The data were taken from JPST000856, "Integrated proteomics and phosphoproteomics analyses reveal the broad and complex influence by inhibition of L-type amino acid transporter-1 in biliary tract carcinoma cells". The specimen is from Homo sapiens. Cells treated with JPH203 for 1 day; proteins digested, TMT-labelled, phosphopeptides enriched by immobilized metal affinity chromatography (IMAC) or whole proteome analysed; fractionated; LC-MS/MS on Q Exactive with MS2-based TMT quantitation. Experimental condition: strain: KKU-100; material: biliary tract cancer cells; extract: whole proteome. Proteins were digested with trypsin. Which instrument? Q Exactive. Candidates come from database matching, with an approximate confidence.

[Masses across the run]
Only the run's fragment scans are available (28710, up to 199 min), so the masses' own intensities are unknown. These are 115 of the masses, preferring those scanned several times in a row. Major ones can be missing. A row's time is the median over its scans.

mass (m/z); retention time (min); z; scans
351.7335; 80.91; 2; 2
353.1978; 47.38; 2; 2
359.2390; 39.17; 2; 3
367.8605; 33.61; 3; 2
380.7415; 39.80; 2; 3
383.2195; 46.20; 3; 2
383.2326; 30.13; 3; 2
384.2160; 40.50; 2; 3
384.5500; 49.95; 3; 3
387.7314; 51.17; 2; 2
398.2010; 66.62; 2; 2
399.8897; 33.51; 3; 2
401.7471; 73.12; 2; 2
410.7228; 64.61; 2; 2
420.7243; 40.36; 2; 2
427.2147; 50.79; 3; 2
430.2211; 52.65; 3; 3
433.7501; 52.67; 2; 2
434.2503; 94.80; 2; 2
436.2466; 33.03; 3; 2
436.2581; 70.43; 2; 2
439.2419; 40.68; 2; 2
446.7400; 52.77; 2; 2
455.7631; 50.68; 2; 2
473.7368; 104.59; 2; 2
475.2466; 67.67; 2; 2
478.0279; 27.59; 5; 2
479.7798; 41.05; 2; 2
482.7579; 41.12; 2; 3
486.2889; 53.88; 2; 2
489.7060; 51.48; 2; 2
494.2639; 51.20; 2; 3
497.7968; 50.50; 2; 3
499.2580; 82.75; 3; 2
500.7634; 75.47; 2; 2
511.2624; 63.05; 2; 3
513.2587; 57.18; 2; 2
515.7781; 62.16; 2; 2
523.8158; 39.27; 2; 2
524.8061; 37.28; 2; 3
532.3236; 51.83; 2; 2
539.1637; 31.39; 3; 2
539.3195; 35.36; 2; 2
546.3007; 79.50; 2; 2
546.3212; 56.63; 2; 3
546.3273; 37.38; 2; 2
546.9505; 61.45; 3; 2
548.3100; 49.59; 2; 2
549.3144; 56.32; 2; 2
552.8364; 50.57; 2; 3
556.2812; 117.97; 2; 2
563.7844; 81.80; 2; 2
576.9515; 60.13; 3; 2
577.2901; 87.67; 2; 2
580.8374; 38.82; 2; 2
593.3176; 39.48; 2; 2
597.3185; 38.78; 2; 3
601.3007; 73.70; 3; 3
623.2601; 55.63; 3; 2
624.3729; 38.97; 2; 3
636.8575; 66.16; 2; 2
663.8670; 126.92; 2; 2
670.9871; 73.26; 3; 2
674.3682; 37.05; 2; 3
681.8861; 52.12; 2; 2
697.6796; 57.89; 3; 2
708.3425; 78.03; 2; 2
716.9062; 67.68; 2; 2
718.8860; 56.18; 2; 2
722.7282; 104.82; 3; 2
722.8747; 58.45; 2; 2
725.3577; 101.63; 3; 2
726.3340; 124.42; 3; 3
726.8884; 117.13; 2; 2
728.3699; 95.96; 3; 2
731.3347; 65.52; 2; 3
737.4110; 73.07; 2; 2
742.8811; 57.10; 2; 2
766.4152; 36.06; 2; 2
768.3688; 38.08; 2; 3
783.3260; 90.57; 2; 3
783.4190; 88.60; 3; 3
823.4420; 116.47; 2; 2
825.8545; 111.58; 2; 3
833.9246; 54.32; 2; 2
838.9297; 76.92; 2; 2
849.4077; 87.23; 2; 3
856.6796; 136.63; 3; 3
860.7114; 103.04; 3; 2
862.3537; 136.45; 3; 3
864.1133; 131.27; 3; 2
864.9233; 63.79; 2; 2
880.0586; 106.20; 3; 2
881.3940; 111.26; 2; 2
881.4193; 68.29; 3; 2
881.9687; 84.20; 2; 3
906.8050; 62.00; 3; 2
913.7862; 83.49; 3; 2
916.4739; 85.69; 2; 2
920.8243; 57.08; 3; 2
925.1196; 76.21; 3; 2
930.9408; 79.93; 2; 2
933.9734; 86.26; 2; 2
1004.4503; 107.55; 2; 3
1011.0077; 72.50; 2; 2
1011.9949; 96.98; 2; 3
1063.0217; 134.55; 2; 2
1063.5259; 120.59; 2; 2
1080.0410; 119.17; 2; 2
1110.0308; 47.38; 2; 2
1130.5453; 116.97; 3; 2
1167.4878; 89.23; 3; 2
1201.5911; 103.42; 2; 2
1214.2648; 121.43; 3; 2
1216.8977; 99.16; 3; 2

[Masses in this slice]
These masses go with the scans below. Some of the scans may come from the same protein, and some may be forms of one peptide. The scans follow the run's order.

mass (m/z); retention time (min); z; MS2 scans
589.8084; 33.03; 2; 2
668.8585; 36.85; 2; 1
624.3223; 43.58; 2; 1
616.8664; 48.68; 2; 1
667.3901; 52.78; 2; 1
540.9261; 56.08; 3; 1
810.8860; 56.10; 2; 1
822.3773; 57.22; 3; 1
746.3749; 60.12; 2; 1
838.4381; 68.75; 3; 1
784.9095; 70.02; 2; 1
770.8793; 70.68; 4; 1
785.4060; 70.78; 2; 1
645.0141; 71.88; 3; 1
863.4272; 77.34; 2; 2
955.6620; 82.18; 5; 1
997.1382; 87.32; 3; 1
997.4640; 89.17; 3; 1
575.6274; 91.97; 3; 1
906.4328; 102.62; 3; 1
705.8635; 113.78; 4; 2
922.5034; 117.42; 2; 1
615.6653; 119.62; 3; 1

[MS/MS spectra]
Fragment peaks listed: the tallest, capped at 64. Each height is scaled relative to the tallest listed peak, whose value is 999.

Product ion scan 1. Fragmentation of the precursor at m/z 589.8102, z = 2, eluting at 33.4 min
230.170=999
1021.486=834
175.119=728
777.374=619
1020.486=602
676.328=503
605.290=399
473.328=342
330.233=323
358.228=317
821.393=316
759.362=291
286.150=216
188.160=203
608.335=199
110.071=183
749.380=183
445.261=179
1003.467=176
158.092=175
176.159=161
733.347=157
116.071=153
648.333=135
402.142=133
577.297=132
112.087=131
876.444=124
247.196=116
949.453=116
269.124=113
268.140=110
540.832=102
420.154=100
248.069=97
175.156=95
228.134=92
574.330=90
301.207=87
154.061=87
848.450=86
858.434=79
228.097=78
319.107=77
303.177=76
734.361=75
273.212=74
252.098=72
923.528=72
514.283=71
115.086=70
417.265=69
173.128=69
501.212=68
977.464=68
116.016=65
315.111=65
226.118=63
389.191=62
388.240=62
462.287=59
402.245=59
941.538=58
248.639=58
Peptide candidates:
1. (+229.16)-QSC(+57.02)ATVQR | 0.99
Annotation:
| m/z | ion |
|---|---|
| 230.170 | intact tag |
| 175.119 | y1 |
| 777.374 | b5 |
| 676.328 | b4 |
| 605.290 | b3 |
| 330.233 | a1 |
| 358.228 | b1 |
| 821.393 | y7 |
| 759.362 | b5-H2O |
| 286.150 | y2-NH3 |
| 749.380 | a5 |
| 445.261 | b2 |
| 158.092 | y1-NH3 |
| 648.333 | a4 |
| 577.297 | a3 |
| 112.087 | imm. R-NH3 |
| 876.444 | b6 |
| 420.154 | int SC(+57.02)AT |
| 248.069 | int SC(+57.02) |
| 228.134 | int VQ |
| 574.330 | y5 |
| 848.450 | a6 |
| 858.434 | b6-H2O |
| 319.107 | int SC(+57.02)A |
| 303.177 | y2 |
| 734.361 | y6 |
| 417.265 | a2 |
| 402.245 | y3 |

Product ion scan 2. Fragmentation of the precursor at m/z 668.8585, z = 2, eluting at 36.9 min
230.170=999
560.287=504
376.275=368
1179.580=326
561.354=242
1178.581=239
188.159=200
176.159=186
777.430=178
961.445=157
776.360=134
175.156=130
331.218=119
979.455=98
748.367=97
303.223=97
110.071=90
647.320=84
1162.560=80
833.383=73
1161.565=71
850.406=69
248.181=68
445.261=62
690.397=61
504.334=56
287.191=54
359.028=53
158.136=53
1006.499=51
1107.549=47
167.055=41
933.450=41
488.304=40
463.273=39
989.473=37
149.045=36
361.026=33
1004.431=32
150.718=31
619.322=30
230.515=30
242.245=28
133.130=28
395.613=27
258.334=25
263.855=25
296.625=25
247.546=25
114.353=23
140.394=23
Peptide candidates:
1. (+229.16)-TNDSEGQK(+229.16) | 0.99
Annotation:
| m/z | ion |
|---|---|
| 230.170 | intact tag |
| 560.287 | b3 |
| 376.275 | y1 |
| 561.354 | y3 |
| 777.430 | y5 |
| 961.445 | b7 |
| 776.360 | b5 |
| 331.218 | b1 |
| 748.367 | a5 |
| 303.223 | a1 |
| 647.320 | b4 |
| 833.383 | b6 |
| 445.261 | b2 |
| 690.397 | y4 |
| 504.334 | y2 |
| 1006.499 | y7 |
| 933.450 | a7 |
| 989.473 | y7-NH3 |
| 619.322 | a4 |

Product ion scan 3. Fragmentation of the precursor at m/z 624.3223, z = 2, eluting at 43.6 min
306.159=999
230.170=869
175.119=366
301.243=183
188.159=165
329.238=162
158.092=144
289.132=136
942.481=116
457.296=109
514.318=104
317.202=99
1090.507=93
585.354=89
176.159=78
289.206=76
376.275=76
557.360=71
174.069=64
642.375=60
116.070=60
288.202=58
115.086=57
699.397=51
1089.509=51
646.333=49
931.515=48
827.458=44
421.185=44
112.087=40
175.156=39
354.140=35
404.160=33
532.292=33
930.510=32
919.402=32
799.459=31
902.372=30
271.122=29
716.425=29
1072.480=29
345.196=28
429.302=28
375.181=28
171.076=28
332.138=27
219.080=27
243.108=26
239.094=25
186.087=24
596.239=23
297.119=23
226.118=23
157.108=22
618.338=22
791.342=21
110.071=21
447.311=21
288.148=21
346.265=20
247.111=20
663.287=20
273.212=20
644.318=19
Peptide candidates:
1. (+229.16)-VQGAGGQN(+0.98)MR | 0.99
Annotation:
| m/z | ion |
|---|---|
| 306.159 | y2 |
| 230.170 | intact tag |
| 175.119 | y1 |
| 301.243 | a1 |
| 329.238 | b1 |
| 158.092 | y1-NH3 |
| 289.132 | y2-NH3 |
| 942.481 | b8 |
| 457.296 | b2 |
| 514.318 | b3 |
| 585.354 | b4 |
| 557.360 | a4 |
| 642.375 | b5 |
| 699.397 | b6 |
| 827.458 | b7 |
| 421.185 | y3 |
| 112.087 | imm. R-NH3 |
| 404.160 | y3-NH3 |
| 919.402 | y9 |
| 799.459 | a7 |
| 902.372 | y9-NH3 |
| 429.302 | a2 |
| 243.108 | int GGQ |
| 186.087 | int QG |
| 157.108 | y1-H2O |
| 791.342 | y8 |
| 288.148 | y2-H2O |
| 663.287 | y6 |

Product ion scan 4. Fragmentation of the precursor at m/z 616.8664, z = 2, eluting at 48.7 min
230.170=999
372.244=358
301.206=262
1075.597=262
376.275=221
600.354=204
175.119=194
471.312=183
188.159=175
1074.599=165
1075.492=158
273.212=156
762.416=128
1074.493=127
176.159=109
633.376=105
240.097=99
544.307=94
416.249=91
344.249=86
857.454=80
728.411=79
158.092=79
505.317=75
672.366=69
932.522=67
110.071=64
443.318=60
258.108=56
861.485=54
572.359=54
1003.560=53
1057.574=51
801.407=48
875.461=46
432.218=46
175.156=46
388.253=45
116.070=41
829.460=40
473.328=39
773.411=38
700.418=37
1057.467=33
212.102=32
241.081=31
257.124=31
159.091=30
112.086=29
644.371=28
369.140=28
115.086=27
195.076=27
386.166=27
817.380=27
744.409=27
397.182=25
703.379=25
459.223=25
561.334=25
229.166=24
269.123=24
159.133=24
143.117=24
Peptide candidates:
1. (+229.16)-AAVEQEK(+229.16) | 0.99
Annotation:
| m/z | ion |
|---|---|
| 230.170 | intact tag |
| 372.244 | b2 |
| 301.206 | b1 |
| 376.275 | y1 |
| 600.354 | b4 |
| 471.312 | b3 |
| 273.212 | a1 |
| 762.416 | y4 |
| 633.376 | y3 |
| 344.249 | a2 |
| 857.454 | b6 |
| 728.411 | b5 |
| 505.317 | y2 |
| 932.522 | y6 |
| 443.318 | a3 |
| 861.485 | y5 |
| 572.359 | a4 |
| 829.460 | a6 |
| 700.418 | a5 |
| 744.409 | y4-H2O |
Likely also present: (+229.16)-WQQEQER [z=2] - y1 175.119, y3 432.218, b2 544.307, b3 672.366, b4 801.407, y6 817.380

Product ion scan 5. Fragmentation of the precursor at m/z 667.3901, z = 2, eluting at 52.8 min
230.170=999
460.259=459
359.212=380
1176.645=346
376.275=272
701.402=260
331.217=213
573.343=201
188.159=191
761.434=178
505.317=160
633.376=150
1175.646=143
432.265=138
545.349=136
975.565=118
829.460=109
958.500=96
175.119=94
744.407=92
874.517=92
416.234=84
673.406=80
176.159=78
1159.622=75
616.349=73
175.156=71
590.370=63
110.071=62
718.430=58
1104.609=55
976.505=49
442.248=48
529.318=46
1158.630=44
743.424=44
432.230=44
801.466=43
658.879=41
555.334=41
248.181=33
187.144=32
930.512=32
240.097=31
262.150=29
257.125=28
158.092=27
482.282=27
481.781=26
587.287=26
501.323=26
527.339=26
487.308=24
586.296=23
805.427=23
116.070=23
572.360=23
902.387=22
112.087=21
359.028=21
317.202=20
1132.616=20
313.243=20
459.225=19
Peptide candidates:
1. (+229.16)-ETIQQEK(+229.16) | 0.99
Annotation:
| m/z | ion |
|---|---|
| 230.170 | intact tag |
| 460.259 | b2 |
| 359.212 | b1 |
| 376.275 | y1 |
| 701.402 | b4 |
| 331.217 | a1 |
| 573.343 | b3 |
| 761.434 | y4 |
| 505.317 | y2 |
| 633.376 | y3 |
| 432.265 | a2 |
| 545.349 | a3 |
| 975.565 | y6 |
| 829.460 | b5 |
| 958.500 | b6 |
| 744.407 | y4-NH3 |
| 874.517 | y5 |
| 673.406 | a4 |
| 616.349 | y3-NH3 |
| 442.248 | b2-H2O |
| 743.424 | y4-H2O |
| 801.466 | a5 |
| 658.879 | parent-NH3++ |
| 555.334 | b3-H2O |
| 930.512 | a6 |
| 257.125 | int QQ |
| 487.308 | y2-H2O |

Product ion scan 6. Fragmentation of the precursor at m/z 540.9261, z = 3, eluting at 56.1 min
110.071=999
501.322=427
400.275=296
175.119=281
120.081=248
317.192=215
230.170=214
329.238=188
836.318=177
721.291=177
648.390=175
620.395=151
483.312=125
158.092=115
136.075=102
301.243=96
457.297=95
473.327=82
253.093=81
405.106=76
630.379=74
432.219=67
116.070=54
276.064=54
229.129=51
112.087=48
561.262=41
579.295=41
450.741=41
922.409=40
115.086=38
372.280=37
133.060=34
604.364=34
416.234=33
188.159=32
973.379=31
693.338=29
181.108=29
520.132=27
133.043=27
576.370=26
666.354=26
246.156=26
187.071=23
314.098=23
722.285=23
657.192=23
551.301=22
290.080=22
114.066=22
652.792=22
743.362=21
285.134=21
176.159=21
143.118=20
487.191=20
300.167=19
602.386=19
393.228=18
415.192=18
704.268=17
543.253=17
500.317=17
Peptide candidates:
1. (+229.16)-VATFHDC(+57.02)EDAAR | 0.99
Annotation:
| m/z | ion |
|---|---|
| 110.071 | imm. H |
| 501.322 | b3 |
| 400.275 | b2 |
| 175.119 | y1 |
| 120.081 | imm. F |
| 317.192 | y3 |
| 230.170 | intact tag |
| 329.238 | b1 |
| 836.318 | y7 |
| 721.291 | y6 |
| 648.390 | b4 |
| 620.395 | a4 |
| 483.312 | b3-H2O |
| 158.092 | y1-NH3 |
| 301.243 | a1 |
| 473.327 | a3 |
| 253.093 | int HD |
| 405.106 | int DC(+57.02)E |
| 630.379 | b4-H2O |
| 432.219 | y4 |
| 276.064 | int DC(+57.02) |
| 229.129 | y2-NH3 |
| 112.087 | imm. R-NH3 |
| 561.262 | y5 |
| 450.741 | b6++ |
| 372.280 | a2 |
| 973.379 | y8 |
| 520.132 | int DC(+57.02)ED |
| 133.043 | imm. C(cam) |
| 246.156 | y2 |
| 187.071 | int DA |
| 290.080 | int C(+57.02)E |
| 652.792 | b9++ |
| 285.134 | int FH |
| 487.191 | y8++ |
| 300.167 | y3-NH3 |
| 393.228 | b5++ |
| 415.192 | y4-NH3 |
| 704.268 | y6-NH3 |
| 543.253 | y5-H2O |

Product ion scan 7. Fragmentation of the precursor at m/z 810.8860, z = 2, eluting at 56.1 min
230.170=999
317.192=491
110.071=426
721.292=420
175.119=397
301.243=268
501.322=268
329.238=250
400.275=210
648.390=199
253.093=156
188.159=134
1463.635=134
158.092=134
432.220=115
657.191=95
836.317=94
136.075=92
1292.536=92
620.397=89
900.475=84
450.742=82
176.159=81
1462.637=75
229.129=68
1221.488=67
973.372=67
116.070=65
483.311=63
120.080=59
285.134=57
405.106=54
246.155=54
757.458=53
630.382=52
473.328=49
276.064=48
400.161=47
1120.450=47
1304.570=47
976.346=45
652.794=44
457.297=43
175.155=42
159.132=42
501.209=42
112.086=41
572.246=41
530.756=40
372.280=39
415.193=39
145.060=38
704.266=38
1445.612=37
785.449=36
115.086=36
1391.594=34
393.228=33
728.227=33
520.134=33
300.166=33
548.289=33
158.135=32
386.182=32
Same neutral mass as scan 6, in a different charge state and at about the same time. The peaks in common include scan 6's b9++, y1, y2, y3, y4, y6, y7 and y8.
Peptide candidates:
1. (+229.16)-VATFHDC(+57.02)EDAAR | 0.99
Annotation:
| m/z | ion |
|---|---|
| 230.170 | intact tag |
| 317.192 | y3 |
| 110.071 | imm. H |
| 721.292 | y6 |
| 175.119 | y1 |
| 301.243 | a1 |
| 501.322 | b3 |
| 329.238 | b1 |
| 400.275 | b2 |
| 648.390 | b4 |
| 253.093 | int HD |
| 158.092 | y1-NH3 |
| 432.220 | y4 |
| 836.317 | y7 |
| 1292.536 | y11 |
| 620.397 | a4 |
| 900.475 | b6 |
| 450.742 | b6++ |
| 229.129 | y2-NH3 |
| 1221.488 | y10 |
| 973.372 | y8 |
| 483.311 | b3-H2O |
| 120.080 | imm. F |
| 285.134 | int FH |
| 405.106 | int DC(+57.02)E |
| 246.155 | y2 |
| 757.458 | a5 |
| 630.382 | b4-H2O |
| 473.328 | a3 |
| 276.064 | int DC(+57.02) |
| 400.161 | int FHD |
| 1120.450 | y9 |
| 1304.570 | b9 |
| 652.794 | b9++ |
| 501.209 | int TFHD |
| 112.086 | imm. R-NH3 |
| 530.756 | b7++ |
| 372.280 | a2 |
| 415.193 | y4-NH3 |
| 704.266 | y6-NH3 |
| 785.449 | b5 |
| 520.134 | int DC(+57.02)ED |
| 300.166 | y3-NH3 |
| 386.182 | int TFH |

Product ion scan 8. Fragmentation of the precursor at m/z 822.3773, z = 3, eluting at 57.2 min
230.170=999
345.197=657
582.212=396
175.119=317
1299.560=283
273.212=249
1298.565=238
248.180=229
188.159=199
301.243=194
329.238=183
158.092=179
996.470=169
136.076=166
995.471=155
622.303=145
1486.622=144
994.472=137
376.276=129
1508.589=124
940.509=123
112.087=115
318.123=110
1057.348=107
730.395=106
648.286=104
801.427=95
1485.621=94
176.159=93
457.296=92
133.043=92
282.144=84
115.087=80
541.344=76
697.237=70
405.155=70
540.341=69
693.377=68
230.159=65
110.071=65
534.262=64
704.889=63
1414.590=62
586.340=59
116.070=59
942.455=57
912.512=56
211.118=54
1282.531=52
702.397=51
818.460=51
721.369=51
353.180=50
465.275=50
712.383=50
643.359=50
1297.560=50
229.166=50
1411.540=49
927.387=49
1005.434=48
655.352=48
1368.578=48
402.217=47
Peptide candidates:
1. (+229.16)-VQEGSARPPSAVAC(+57.02)EDC(+57.02)SC(+57.02)R | 0.99
Annotation:
| m/z | ion |
|---|---|
| 230.170 | intact tag |
| 582.212 | y4 |
| 175.119 | y1 |
| 301.243 | a1 |
| 329.238 | b1 |
| 158.092 | y1-NH3 |
| 1508.589 | y13 |
| 940.509 | b7-NH3 |
| 112.087 | imm. R-NH3 |
| 318.123 | y2-NH3 |
| 1057.348 | y8 |
| 730.395 | b5 |
| 801.427 | b6 |
| 457.296 | b2 |
| 133.043 | imm. C(cam) |
| 282.144 | int PPS |
| 697.237 | y5 |
| 405.155 | y3-NH3 |
| 704.889 | b12++ |
| 586.340 | b3 |
| 942.455 | b16++ |
| 702.397 | a5 |
| 353.180 | int PPSA |
| 712.383 | b5-H2O |
| 643.359 | b4 |
| 1411.540 | y12 |
| 655.352 | b11++ |

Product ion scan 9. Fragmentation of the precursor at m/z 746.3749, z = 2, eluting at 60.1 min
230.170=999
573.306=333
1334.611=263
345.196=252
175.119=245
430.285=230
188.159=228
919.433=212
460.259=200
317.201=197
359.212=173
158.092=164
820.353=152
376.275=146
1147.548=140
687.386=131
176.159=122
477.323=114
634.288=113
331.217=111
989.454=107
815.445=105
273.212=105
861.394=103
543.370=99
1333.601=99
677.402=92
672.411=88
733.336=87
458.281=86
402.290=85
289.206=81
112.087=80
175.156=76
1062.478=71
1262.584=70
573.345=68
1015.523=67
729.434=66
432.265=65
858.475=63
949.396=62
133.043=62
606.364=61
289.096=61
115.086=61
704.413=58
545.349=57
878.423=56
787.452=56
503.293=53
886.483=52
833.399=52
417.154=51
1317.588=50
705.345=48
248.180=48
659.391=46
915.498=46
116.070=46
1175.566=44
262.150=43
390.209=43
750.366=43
Peptide candidates:
1. (+229.16)-DLDC(+57.02)QQLQSR | 0.99
Annotation:
| m/z | ion |
|---|---|
| 230.170 | intact tag |
| 573.306 | b3 |
| 345.196 | b1 |
| 175.119 | y1 |
| 430.285 | a2 |
| 919.433 | y7 |
| 317.201 | a1 |
| 158.092 | y1-NH3 |
| 1147.548 | y9 |
| 989.454 | b6 |
| 861.394 | b5 |
| 733.336 | b4 |
| 458.281 | b2 |
| 112.087 | imm. R-NH3 |
| 133.043 | imm. C(cam) |
| 503.293 | y4 |
| 833.399 | a5 |
| 417.154 | int C(+57.02)QQ |
| 705.345 | a4 |
| 262.150 | y2 |
| 390.209 | y3 |
Likely also present: (+229.16)-ETLNQAETK(+229.16) [z=2] - y1 376.275, b2 460.259, y2 477.323, b3 573.345, y3 606.364, y4 677.402, b4 687.386, b5 815.445, b6 886.483, b7 1015.523

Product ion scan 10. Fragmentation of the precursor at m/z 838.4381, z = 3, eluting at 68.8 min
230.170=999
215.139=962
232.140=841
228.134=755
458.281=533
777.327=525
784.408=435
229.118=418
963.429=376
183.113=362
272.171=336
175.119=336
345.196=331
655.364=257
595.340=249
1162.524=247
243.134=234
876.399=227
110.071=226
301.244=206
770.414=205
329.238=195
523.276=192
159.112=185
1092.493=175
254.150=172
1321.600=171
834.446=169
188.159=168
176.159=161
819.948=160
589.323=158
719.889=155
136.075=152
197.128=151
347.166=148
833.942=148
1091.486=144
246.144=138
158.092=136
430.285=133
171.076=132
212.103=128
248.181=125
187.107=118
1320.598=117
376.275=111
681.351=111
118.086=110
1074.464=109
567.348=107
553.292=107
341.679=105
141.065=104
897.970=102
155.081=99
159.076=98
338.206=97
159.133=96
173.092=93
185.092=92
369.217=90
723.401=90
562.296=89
Peptide candidates:
1. (+229.16)-VEHQNK(+229.16)DEEVQGETSVQV | 0.99
Annotation:
| m/z | ion |
|---|---|
| 230.170 | intact tag |
| 228.134 | y2-H2O |
| 458.281 | b2 |
| 784.408 | b9++ |
| 229.118 | y2-NH3 |
| 655.364 | b7++ |
| 595.340 | b3 |
| 110.071 | imm. H |
| 301.244 | a1 |
| 329.238 | b1 |
| 834.446 | b10++ isotope |
| 719.889 | b8++ |
| 833.942 | b10++ |
| 246.144 | y2 |
| 430.285 | a2 |
| 118.086 | y1 |
| 567.348 | a3 |
| 897.970 | b11++ |
| 723.401 | b4 |

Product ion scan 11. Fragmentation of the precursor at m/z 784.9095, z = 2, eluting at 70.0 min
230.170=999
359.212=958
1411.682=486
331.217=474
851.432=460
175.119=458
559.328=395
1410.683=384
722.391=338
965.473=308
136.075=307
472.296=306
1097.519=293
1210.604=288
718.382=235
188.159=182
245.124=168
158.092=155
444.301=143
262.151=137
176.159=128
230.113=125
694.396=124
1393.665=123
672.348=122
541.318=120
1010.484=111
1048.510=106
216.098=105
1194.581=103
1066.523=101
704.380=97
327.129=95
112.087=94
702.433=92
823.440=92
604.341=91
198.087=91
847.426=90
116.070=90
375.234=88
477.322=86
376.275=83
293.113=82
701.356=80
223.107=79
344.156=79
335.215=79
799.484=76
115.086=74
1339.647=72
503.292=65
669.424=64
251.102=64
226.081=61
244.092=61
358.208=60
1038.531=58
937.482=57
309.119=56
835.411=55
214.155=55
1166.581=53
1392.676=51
Peptide candidates:
1. (+229.16)-EISYENTQISR | 0.99
Annotation:
| m/z | ion |
|---|---|
| 230.170 | intact tag |
| 359.212 | b1 |
| 331.217 | a1 |
| 851.432 | b5 |
| 175.119 | y1 |
| 559.328 | b3 |
| 722.391 | b4 |
| 965.473 | b6 |
| 136.075 | imm. Y |
| 472.296 | b2 |
| 1097.519 | y9 |
| 1210.604 | y10 |
| 718.382 | y6 |
| 245.124 | y2-NH3 |
| 158.092 | y1-NH3 |
| 444.301 | a2 |
| 262.151 | y2 |
| 230.113 | int TQ |
| 694.396 | a4 |
| 541.318 | b3-H2O |
| 1010.484 | y8 |
| 1048.510 | b7-H2O |
| 216.098 | int NT |
| 1194.581 | b8 |
| 1066.523 | b7 |
| 704.380 | b4-H2O |
| 112.087 | imm. R-NH3 |
| 823.440 | a5 |
| 604.341 | y5 |
| 198.087 | int NT-H2O |
| 847.426 | y7 |
| 375.234 | y3 |
| 293.113 | int YE |
| 701.356 | y6-NH3 |
| 223.107 | int SY-CO |
| 344.156 | int NTQ |
| 503.292 | y4 |
| 251.102 | int SY |
| 226.081 | int EN-H2O |
| 244.092 | int EN |
| 358.208 | y3-NH3 |
| 1038.531 | a7 |
| 937.482 | a6 |
| 1166.581 | a8 |

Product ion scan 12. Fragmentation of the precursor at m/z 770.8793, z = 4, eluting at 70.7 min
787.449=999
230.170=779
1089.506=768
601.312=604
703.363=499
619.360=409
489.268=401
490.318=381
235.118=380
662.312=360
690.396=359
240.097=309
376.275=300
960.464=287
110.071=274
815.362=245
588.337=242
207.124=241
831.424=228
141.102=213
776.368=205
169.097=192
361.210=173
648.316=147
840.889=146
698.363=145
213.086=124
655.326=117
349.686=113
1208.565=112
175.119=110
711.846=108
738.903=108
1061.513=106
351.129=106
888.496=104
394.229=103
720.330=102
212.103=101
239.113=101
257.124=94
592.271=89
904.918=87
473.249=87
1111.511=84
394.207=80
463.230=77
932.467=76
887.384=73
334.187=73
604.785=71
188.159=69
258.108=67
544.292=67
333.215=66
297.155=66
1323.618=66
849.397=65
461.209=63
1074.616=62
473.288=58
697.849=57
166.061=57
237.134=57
Peptide candidates:
1. (+229.16)-MQVDQEEPHVEEQQQQTPAENK(+229.16) | 0.99
Annotation:
| m/z | ion |
|---|---|
| 787.449 | y5 |
| 230.170 | intact tag |
| 1089.506 | b7 |
| 703.363 | b4 |
| 619.360 | y3 |
| 489.268 | b2 |
| 490.318 | y2 |
| 235.118 | int PH |
| 662.312 | b9++ |
| 690.396 | y4 |
| 240.097 | int QE-H2O |
| 376.275 | y1 |
| 960.464 | b6 |
| 110.071 | imm. H |
| 588.337 | b3 |
| 207.124 | int PH-CO |
| 831.424 | b5 |
| 141.102 | int PA-CO |
| 776.368 | b11++ |
| 169.097 | int PA |
| 361.210 | b1 |
| 840.889 | b12++ |
| 711.846 | b10++ |
| 1061.513 | a7 |
| 888.496 | y6 |
| 394.229 | y5++ |
| 720.330 | int PHVEEQ |
| 257.124 | int QQ |
| 592.271 | int PHVEE |
| 904.918 | b13++ |
| 463.230 | int EPHV |
| 932.467 | a6 |
| 334.187 | int PHV |
| 258.108 | int QE |
| 333.215 | a1 |
| 1323.618 | b9 |
| 473.288 | y2-NH3 |
| 237.134 | int HV |
Likely also present: (+229.16)-GEGAGPPPPLPPAQPGAEGGGDR [z=3] - y1 175.119, y5 461.209, b4 544.292, b5 601.312, b6 698.363, y9 815.362, y12 1111.511, y13 1208.565

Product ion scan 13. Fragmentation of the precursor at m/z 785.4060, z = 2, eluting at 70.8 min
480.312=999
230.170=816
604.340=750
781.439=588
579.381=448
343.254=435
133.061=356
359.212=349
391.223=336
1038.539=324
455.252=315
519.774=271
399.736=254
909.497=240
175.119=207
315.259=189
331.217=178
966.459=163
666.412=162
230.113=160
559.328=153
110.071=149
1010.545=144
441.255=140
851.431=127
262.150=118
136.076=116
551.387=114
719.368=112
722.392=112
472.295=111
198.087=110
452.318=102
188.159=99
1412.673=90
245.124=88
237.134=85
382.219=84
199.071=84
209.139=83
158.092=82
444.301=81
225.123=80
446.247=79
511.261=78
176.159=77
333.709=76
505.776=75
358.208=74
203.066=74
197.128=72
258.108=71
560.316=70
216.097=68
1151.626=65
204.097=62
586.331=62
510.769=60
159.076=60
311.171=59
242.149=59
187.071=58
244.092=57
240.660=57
Relative to scan 11, the neutral mass is about 0.99 Da heavier. The peaks in common include scan 11's b1, b2, b3, b4, b5, y1, y2 and y5. Shifted by that mass: that scan's b6 to 966.459, y6 to 719.368.
Peptide candidates:
1. (+229.16)-EISYEN(+0.98)TQISR | 0.90
Annotation:
| m/z | ion |
|---|---|
| 230.170 | intact tag |
| 604.340 | y5 |
| 359.212 | b1 |
| 175.119 | y1 |
| 331.217 | a1 |
| 966.459 | b6 |
| 559.328 | b3 |
| 851.431 | b5 |
| 262.150 | y2 |
| 136.076 | imm. Y |
| 719.368 | y6 |
| 722.392 | b4 |
| 472.295 | b2 |
| 245.124 | y2-NH3 |
| 158.092 | y1-NH3 |
| 444.301 | a2 |
| 358.208 | y3-NH3 |
| 586.331 | y5-H2O |

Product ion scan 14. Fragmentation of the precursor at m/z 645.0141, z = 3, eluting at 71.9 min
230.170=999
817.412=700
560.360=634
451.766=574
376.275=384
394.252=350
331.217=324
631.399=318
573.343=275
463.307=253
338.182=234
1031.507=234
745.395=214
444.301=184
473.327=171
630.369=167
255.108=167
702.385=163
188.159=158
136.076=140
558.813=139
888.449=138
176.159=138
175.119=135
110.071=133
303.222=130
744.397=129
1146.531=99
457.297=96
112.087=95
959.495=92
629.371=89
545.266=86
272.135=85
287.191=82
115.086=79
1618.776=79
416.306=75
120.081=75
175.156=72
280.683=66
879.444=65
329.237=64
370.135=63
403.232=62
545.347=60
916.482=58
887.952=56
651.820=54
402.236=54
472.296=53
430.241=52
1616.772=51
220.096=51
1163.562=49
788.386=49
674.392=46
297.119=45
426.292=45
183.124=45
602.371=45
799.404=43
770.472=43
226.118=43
Peptide candidates:
1. (+229.16)-TLEEDVDDRAPSK(+229.16) | 0.99
Annotation:
| m/z | ion |
|---|---|
| 230.170 | intact tag |
| 817.412 | b5 |
| 560.360 | y3 |
| 451.766 | y6++ |
| 376.275 | y1 |
| 394.252 | y5++ |
| 331.217 | b1 |
| 631.399 | y4 |
| 573.343 | b3 |
| 463.307 | y2 |
| 1031.507 | b7 |
| 444.301 | b2 |
| 702.385 | b4 |
| 558.813 | y8++ |
| 303.222 | a1 |
| 1146.531 | b8 |
| 112.087 | imm. R-NH3 |
| 272.135 | int DR |
| 416.306 | a2 |
| 280.683 | y3++ |
| 545.347 | a3 |
| 916.482 | b6 |
| 651.820 | b9++ |
| 674.392 | a4 |
| 426.292 | b2-H2O |
| 799.404 | b5-H2O |
| 770.472 | y5-NH3 |

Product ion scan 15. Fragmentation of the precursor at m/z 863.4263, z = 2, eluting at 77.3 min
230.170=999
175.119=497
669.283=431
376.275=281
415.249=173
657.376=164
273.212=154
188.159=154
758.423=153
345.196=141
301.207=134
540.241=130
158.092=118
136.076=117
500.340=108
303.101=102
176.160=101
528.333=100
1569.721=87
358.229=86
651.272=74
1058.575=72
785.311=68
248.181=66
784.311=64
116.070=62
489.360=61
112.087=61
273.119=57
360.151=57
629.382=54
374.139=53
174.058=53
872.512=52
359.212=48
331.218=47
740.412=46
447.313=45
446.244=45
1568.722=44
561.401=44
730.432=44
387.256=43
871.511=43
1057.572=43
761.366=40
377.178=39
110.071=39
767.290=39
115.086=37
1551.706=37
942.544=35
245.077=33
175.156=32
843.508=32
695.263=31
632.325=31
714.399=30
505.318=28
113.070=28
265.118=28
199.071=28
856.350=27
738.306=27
Peptide candidates:
1. (+229.16)-AGGIETIAN(+0.98)EYSDR | 0.99
Annotation:
| m/z | ion |
|---|---|
| 230.170 | intact tag |
| 175.119 | y1 |
| 669.283 | y5 |
| 415.249 | b3 |
| 657.376 | b5 |
| 273.212 | a1 |
| 758.423 | b6 |
| 301.207 | b1 |
| 540.241 | y4 |
| 158.092 | y1-NH3 |
| 136.076 | imm. Y |
| 500.340 | a4 |
| 528.333 | b4 |
| 358.229 | b2 |
| 651.272 | y5-H2O |
| 784.311 | y6 |
| 112.087 | imm. R-NH3 |
| 273.119 | y2-NH3 |
| 360.151 | y3-NH3 |
| 629.382 | a5 |
| 740.412 | b6-H2O |
| 730.432 | a6 |
| 387.256 | a3 |
| 871.511 | b7 |
| 1057.572 | b9 |
| 377.178 | y3 |
| 767.290 | y6-NH3 |
| 942.544 | b8 |
| 245.077 | int N(+0.98)E |
| 843.508 | a7 |

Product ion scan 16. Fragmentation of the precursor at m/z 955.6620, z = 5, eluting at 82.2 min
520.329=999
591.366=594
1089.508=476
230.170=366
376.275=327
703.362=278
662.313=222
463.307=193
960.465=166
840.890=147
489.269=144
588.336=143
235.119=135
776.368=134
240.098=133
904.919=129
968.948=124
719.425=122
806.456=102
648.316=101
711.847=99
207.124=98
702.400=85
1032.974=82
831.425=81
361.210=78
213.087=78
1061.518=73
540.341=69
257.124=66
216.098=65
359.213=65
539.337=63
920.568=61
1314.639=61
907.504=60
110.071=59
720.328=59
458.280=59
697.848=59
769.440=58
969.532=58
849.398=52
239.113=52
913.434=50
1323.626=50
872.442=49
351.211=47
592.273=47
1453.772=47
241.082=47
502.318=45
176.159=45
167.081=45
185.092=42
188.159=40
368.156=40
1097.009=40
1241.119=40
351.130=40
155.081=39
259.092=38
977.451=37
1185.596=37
Relative to scan 12, this peptide measures about 1693.79 Da heavier. Recurring here: scan 12's b7, b9, b9++, b10++, b11++, b12++, b13++ and y1. Moved by the same mass, divided by the ion's charge: scan 12's y5++ to 1241.119 (y19++ here).
Peptide candidates:
1. (+229.16)-MQVDQEEPHVEEQQQQTPAENK(+229.16)AESEEMETSQAGSK(+229.16) | 0.99
Annotation:
| m/z | ion |
|---|---|
| 520.329 | y3 |
| 591.366 | y4 |
| 1089.508 | b7 |
| 230.170 | intact tag |
| 376.275 | y1 |
| 703.362 | b4 |
| 662.313 | b9++ |
| 463.307 | y2 |
| 960.465 | b6 |
| 840.890 | b12++ |
| 489.269 | b2 |
| 588.336 | b3 |
| 235.119 | int PH |
| 776.368 | b11++ |
| 904.919 | b13++ |
| 968.948 | b14++ |
| 719.425 | y5 |
| 806.456 | y6 |
| 711.847 | b10++ |
| 207.124 | int PH-CO |
| 702.400 | y5-NH3 |
| 1032.974 | b15++ |
| 831.425 | b5 |
| 361.210 | b1 |
| 1061.518 | a7 |
| 257.124 | int QQ |
| 216.098 | int SQ |
| 907.504 | y7 |
| 110.071 | imm. H |
| 720.328 | int PHVEEQ |
| 769.440 | int PAENK(+229.16) |
| 1323.626 | b9 |
| 351.211 | y5-H2O++ |
| 592.273 | int PHVEE |
| 241.082 | int EE-H2O |
| 502.318 | y3-H2O |
| 1097.009 | b16++ |
| 1241.119 | y19++ |
| 259.092 | int EE |

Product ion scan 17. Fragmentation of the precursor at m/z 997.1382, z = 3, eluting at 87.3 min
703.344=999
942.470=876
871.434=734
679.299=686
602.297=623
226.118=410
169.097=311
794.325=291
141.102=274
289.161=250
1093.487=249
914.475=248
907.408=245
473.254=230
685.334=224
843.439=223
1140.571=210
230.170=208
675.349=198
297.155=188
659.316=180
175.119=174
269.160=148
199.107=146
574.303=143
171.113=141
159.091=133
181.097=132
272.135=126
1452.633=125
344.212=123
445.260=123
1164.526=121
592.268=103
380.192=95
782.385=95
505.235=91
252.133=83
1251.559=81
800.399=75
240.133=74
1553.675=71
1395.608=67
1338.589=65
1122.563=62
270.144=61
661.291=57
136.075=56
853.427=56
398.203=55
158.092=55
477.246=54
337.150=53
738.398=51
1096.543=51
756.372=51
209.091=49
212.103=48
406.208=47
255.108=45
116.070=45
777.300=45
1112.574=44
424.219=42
Peptide candidates:
1. (+229.16)-NEETPAAPTPAGATGGSSAWLDSSSENR | 0.99
Annotation:
| m/z | ion |
|---|---|
| 703.344 | b4 |
| 942.470 | b7 |
| 871.434 | b6 |
| 679.299 | y6 |
| 602.297 | b3 |
| 226.118 | int PAG |
| 169.097 | int PA |
| 794.325 | y7 |
| 141.102 | int PA-CO |
| 289.161 | y2 |
| 1093.487 | y9 |
| 914.475 | a7 |
| 907.408 | y8 |
| 473.254 | b2 |
| 685.334 | b4-H2O |
| 843.439 | a6 |
| 1140.571 | b9 |
| 230.170 | intact tag |
| 675.349 | a4 |
| 297.155 | int PAGA |
| 175.119 | y1 |
| 199.107 | int TP |
| 574.303 | a3 |
| 171.113 | int TP-CO |
| 159.091 | imm. W |
| 181.097 | int TP-H2O |
| 272.135 | y2-NH3 |
| 1452.633 | y14 |
| 344.212 | b1 |
| 445.260 | a2 |
| 1164.526 | y10 |
| 592.268 | y5 |
| 782.385 | b5-H2O |
| 505.235 | y4 |
| 252.133 | int TPA-H2O |
| 1251.559 | y11 |
| 800.399 | b5 |
| 240.133 | int PAA |
| 1553.675 | y15 |
| 1395.608 | y13 |
| 1338.589 | y12 |
| 1122.563 | b9-H2O |
| 270.144 | int TPA |
| 661.291 | y6-H2O |
| 853.427 | b6-H2O |
| 398.203 | int PAGAT |
| 158.092 | y1-NH3 |
| 777.300 | y7-NH3 |
| 1112.574 | a9 |
| 424.219 | int PTPAG |

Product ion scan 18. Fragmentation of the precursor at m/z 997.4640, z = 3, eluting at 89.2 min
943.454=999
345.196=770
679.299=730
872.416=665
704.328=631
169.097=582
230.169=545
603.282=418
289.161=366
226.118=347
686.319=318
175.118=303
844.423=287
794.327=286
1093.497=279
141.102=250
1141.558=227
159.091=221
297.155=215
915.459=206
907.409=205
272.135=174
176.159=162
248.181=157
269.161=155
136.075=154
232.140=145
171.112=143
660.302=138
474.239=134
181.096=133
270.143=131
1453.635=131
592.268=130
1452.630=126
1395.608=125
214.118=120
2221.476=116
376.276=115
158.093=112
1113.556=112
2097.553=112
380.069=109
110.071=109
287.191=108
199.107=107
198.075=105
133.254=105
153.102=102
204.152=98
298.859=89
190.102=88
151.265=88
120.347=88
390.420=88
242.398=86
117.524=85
Against scan 17, this peptide measures about 0.98 Da heavier. Recurring here: scan 17's y2, y5, y6, y7, y8, y9, y13 and y14. Moved by the same mass: that scan's b1 to 345.196, b2 to 474.239, b3 to 603.282, b4 to 704.328, b6 to 872.416.
Peptide candidates:
1. (+229.16)-N(+0.98)EETPAAPTPAGATGGSSAWLDSSSENR | 0.99
Annotation:
| m/z | ion |
|---|---|
| 943.454 | b7 |
| 345.196 | b1 |
| 679.299 | y6 |
| 872.416 | b6 |
| 704.328 | b4 |
| 169.097 | int PA |
| 230.169 | intact tag |
| 603.282 | b3 |
| 289.161 | y2 |
| 226.118 | int PAG |
| 686.319 | b4-H2O |
| 175.118 | y1 |
| 844.423 | a6 |
| 794.327 | y7 |
| 1093.497 | y9 |
| 141.102 | int PA-CO |
| 1141.558 | b9 |
| 159.091 | imm. W |
| 297.155 | int PAGA |
| 915.459 | a7 |
| 907.409 | y8 |
| 272.135 | y2-NH3 |
| 171.112 | int TP-CO |
| 474.239 | b2 |
| 181.096 | int TP-H2O |
| 270.143 | int TPA |
| 1453.635 | y14 isotope |
| 592.268 | y5 |
| 1452.630 | y14 |
| 1395.608 | y13 |
| 158.093 | y1-NH3 |
| 1113.556 | a9 |
| 199.107 | int TP |

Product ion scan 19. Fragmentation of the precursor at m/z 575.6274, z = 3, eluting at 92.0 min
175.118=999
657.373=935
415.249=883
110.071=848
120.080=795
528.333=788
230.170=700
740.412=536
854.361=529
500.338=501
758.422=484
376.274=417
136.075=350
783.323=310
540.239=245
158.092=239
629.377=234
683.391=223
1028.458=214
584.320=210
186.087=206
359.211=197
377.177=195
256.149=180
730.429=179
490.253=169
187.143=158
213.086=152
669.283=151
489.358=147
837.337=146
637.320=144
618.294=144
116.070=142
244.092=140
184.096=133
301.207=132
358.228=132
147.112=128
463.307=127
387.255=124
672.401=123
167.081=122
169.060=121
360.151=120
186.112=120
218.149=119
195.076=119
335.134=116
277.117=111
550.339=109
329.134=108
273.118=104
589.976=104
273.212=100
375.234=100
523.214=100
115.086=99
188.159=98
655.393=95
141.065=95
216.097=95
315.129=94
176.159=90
Against scan 15, this peptide measures about 0.98 Da lighter. Recurring here: scan 15's b3, b4, b5, b6, y1, y3, y4 and y5. Shifted by that mass: scan 15's y6 to 783.323.
Peptide candidates:
1. (+229.16)-AGGIETIANEYSDR | 0.99
Annotation:
| m/z | ion |
|---|---|
| 175.118 | y1 |
| 657.373 | b5 |
| 415.249 | b3 |
| 528.333 | b4 |
| 230.170 | intact tag |
| 740.412 | b6-H2O |
| 854.361 | y7 |
| 500.338 | a4 |
| 758.422 | b6 |
| 136.075 | imm. Y |
| 783.323 | y6 |
| 540.239 | y4 |
| 158.092 | y1-NH3 |
| 629.377 | a5 |
| 186.087 | int AN |
| 377.177 | y3 |
| 730.429 | a6 |
| 669.283 | y5 |
| 837.337 | y7-NH3 |
| 244.092 | int NE |
| 301.207 | b1 |
| 358.228 | b2 |
| 387.255 | a3 |
| 360.151 | y3-NH3 |
| 273.118 | y2-NH3 |
| 273.212 | a1 |
| 523.214 | y4-NH3 |
| 216.097 | int NE-CO |
| 315.129 | int ANE |

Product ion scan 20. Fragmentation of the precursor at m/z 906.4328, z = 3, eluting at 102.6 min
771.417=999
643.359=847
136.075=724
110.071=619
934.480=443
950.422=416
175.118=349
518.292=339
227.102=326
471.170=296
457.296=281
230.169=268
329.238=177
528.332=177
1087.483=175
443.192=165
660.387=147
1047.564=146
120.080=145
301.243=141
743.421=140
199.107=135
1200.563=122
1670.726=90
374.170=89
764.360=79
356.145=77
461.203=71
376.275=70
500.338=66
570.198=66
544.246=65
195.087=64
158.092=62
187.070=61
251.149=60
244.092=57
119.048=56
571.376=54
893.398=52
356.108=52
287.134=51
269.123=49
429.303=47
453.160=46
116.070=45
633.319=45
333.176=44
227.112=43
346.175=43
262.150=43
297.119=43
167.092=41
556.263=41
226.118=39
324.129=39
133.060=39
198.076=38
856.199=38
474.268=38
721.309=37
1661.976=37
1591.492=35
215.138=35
Peptide candidates:
1. (+229.16)-VQADQYIPEEDIHGEMDTIER | 0.99
Annotation:
| m/z | ion |
|---|---|
| 771.417 | b5 |
| 643.359 | b4 |
| 136.075 | imm. Y |
| 110.071 | imm. H |
| 934.480 | b6 |
| 950.422 | y8 |
| 175.118 | y1 |
| 518.292 | y4 |
| 227.102 | int PE |
| 471.170 | int PEED |
| 457.296 | b2 |
| 230.169 | intact tag |
| 329.238 | b1 |
| 528.332 | b3 |
| 1087.483 | y9 |
| 1047.564 | b7 |
| 301.243 | a1 |
| 743.421 | a5 |
| 199.107 | int PE-CO |
| 1200.563 | y10 |
| 1670.726 | y14 |
| 374.170 | y6-NH3++ |
| 764.360 | y6 |
| 356.145 | int PEE |
| 461.203 | int MDTI |
| 500.338 | a3 |
| 544.246 | y9++ |
| 195.087 | int HG |
| 158.092 | y1-NH3 |
| 187.070 | int AD |
| 251.149 | int IH |
| 244.092 | int DQ |
| 893.398 | y7 |
| 287.134 | y2-NH3 |
| 429.303 | a2 |
| 633.319 | y5 |
| 167.092 | int HG-CO |
| 324.129 | int HGE |
| 721.309 | int PEEDIH |
| 215.138 | int TI |

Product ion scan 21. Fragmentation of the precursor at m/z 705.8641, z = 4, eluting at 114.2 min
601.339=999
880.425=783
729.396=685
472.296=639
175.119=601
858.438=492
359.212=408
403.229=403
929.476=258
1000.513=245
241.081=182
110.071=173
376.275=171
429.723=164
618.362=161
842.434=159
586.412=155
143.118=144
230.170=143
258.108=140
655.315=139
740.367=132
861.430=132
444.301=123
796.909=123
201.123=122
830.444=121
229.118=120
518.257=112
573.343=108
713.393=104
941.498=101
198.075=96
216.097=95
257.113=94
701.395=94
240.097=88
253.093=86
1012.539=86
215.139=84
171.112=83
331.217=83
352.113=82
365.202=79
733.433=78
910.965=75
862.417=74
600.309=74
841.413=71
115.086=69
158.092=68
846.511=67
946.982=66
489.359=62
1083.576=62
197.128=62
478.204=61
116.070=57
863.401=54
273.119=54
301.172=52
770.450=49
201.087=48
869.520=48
Peptide candidates:
1. (+229.16)-EIEQEAAVELSQLRDPQHDLDR | 0.99
Annotation:
| m/z | ion |
|---|---|
| 601.339 | b3 |
| 880.425 | y7 |
| 729.396 | b4 |
| 472.296 | b2 |
| 175.119 | y1 |
| 858.438 | b5 |
| 359.212 | b1 |
| 403.229 | y3 |
| 929.476 | b6 |
| 1000.513 | b7 |
| 110.071 | imm. H |
| 143.118 | int AV-CO |
| 230.170 | intact tag |
| 258.108 | int EQ |
| 655.315 | y5 |
| 740.367 | y12++ |
| 861.430 | y14++ |
| 444.301 | a2 |
| 796.909 | y13++ |
| 201.123 | int LS |
| 830.444 | a5 |
| 229.118 | int VE |
| 518.257 | y4 |
| 573.343 | a3 |
| 216.097 | int SQ |
| 240.097 | int EQ-H2O |
| 253.093 | int HD |
| 171.112 | int AV |
| 331.217 | a1 |
| 910.965 | y15++ |
| 862.417 | y7-H2O |
| 841.413 | b5-NH3 |
| 158.092 | y1-NH3 |
| 478.204 | int DPQH |
| 863.401 | y7-NH3 |
| 273.119 | y2-NH3 |
| 201.087 | int EA |

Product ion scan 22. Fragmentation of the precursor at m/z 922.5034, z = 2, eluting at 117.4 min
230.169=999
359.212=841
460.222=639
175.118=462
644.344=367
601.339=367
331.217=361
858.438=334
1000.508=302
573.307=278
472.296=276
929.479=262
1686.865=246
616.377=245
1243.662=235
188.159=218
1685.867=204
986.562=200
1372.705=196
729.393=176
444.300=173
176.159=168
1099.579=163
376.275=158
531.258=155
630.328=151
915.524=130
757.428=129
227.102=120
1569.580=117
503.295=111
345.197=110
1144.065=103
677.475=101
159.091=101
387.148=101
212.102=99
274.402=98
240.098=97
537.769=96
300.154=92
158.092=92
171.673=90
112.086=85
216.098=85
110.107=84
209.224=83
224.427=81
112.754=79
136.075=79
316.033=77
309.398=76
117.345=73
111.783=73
Against scan 21, this peptide measures about 976.44 Da lighter. The peaks in common include that scan's b1, b2, b3, b4, b5, b6, b7 and y1.
Peptide candidates:
1. (+229.16)-EIEQEAAVELSQLR | 0.99
Annotation:
| m/z | ion |
|---|---|
| 230.169 | intact tag |
| 359.212 | b1 |
| 175.118 | y1 |
| 601.339 | b3 |
| 331.217 | a1 |
| 858.438 | b5 |
| 1000.508 | b7 |
| 472.296 | b2 |
| 929.479 | b6 |
| 616.377 | y5 |
| 1243.662 | y11 |
| 986.562 | y9 |
| 1372.705 | y12 |
| 729.393 | b4 |
| 444.300 | a2 |
| 1099.579 | b8 |
| 915.524 | y8 |
| 503.295 | y4 |
| 387.148 | int EQE |
| 300.154 | int AVE |
| 158.092 | y1-NH3 |
| 112.086 | imm. R-NH3 |
| 216.098 | int SQ |

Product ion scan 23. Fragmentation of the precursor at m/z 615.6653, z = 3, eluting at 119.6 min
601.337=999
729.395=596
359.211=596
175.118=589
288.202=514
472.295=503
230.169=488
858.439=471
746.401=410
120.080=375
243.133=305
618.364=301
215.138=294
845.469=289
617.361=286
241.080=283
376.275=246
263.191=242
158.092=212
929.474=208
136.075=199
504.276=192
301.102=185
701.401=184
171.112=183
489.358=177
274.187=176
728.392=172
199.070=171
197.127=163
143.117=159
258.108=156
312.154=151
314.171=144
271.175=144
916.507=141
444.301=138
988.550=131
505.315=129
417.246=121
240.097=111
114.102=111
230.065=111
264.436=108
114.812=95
Against scan 22, the neutral mass is about 0.98 Da heavier. Recurring here: scan 22's b1, b2, b3, b4, b5, b6 and y1. Shifted by that mass: scan 22's y4 to 504.276, y5 to 617.361, y8 to 916.507.
Peptide candidates:
1. (+229.16)-EIEQEAAVELSQ(+0.98)LR | 0.99
Annotation:
| m/z | ion |
|---|---|
| 601.337 | b3 |
| 729.395 | b4 |
| 359.211 | b1 |
| 175.118 | y1 |
| 288.202 | y2 |
| 472.295 | b2 |
| 230.169 | intact tag |
| 858.439 | b5 |
| 746.401 | y6 |
| 243.133 | int IE |
| 215.138 | int IE-CO |
| 845.469 | y7 |
| 617.361 | y5 |
| 158.092 | y1-NH3 |
| 929.474 | b6 |
| 504.276 | y4 |
| 701.401 | a4 |
| 171.112 | int AV |
| 728.392 | y6-H2O |
| 143.117 | int AV-CO |
| 258.108 | int EQ |
| 271.175 | y2-NH3 |
| 916.507 | y8 |
| 444.301 | a2 |
| 417.246 | y3 |
| 240.097 | int EQ-H2O |

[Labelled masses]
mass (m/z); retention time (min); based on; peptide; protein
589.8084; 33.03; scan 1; (+229.16)-QSC(+57.02)ATVQR; DFFA
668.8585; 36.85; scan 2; (+229.16)-TNDSEGQK(+229.16); GNL2
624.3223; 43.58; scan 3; (+229.16)-VQGAGGQN(+0.98)MR; GNL2
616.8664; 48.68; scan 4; (+229.16)-AAVEQEK(+229.16); EEA1
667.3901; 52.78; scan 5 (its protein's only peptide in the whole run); (+229.16)-ETIQQEK(+229.16); TMSB15A (rests on one peptide)
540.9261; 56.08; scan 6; (+229.16)-VATFHDC(+57.02)EDAAR; DPM3
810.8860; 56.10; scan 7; (+229.16)-VATFHDC(+57.02)EDAAR; DPM3
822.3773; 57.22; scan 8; (+229.16)-VQEGSARPPSAVAC(+57.02)EDC(+57.02)SC(+57.02)R; DPH1
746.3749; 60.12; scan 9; (+229.16)-DLDC(+57.02)QQLQSR; EEA1
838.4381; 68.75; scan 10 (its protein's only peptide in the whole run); (+229.16)-VEHQNK(+229.16)DEEVQGETSVQV; SLC9B2 (rests on one peptide)
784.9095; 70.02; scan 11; (+229.16)-EISYENTQISR; UGGT1
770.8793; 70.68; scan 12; (+229.16)-MQVDQEEPHVEEQQQQTPAENK(+229.16); HSPA4
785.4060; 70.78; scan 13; (+229.16)-EISYEN(+0.98)TQISR; UGGT1
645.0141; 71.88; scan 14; (+229.16)-TLEEDVDDRAPSK(+229.16); GNL2
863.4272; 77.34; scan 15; (+229.16)-AGGIETIAN(+0.98)EYSDR; HSPA4
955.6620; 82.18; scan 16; (+229.16)-MQVDQEEPHVEEQQQQTPAENK(+229.16)AESEEMETSQAGSK(+229.16); HSPA4
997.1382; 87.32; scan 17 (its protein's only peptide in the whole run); (+229.16)-NEETPAAPTPAGATGGSSAWLDSSSENR; MAVS (rests on one peptide)
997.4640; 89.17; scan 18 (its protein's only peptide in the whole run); (+229.16)-N(+0.98)EETPAAPTPAGATGGSSAWLDSSSENR; MAVS (rests on one peptide)
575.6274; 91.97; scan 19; (+229.16)-AGGIETIANEYSDR; HSPA4
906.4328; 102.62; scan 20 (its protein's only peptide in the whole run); (+229.16)-VQADQYIPEEDIHGEMDTIER; MICALL1 (rests on one peptide)
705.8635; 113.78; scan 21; (+229.16)-EIEQEAAVELSQLRDPQHDLDR; UQCRFS1
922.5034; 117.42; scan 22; (+229.16)-EIEQEAAVELSQLR; UQCRFS1
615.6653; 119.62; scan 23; (+229.16)-EIEQEAAVELSQ(+0.98)LR; UQCRFS1

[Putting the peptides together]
- Scans 2, 3 and 14: 3 peptides of Nucleolar GTP-binding protein 2 (GNL2, Q13823). These scans cover residues 24-33, 642-654 and 714-721 of its 731 residues.
- Scans 4 and 9: 2 peptides of Early endosome antigen 1 (EEA1, Q15075). These scans cover residues 343-352 and 1184-1190 of its 1411 residues.
- Scans 12, 15, 16 and 19: 3 peptides of Heat shock 70 kDa protein 4 (HSPA4, P34932). These scans cover residues 20-33 and 522-557 of its 840 residues.
- Scans 21, 22 and 23: 2 peptides of Cytochrome b-c1 complex subunit Rieske, mitochondrial (UQCRFS1, P47985). These scans cover residues 183-204 of its 274 residues.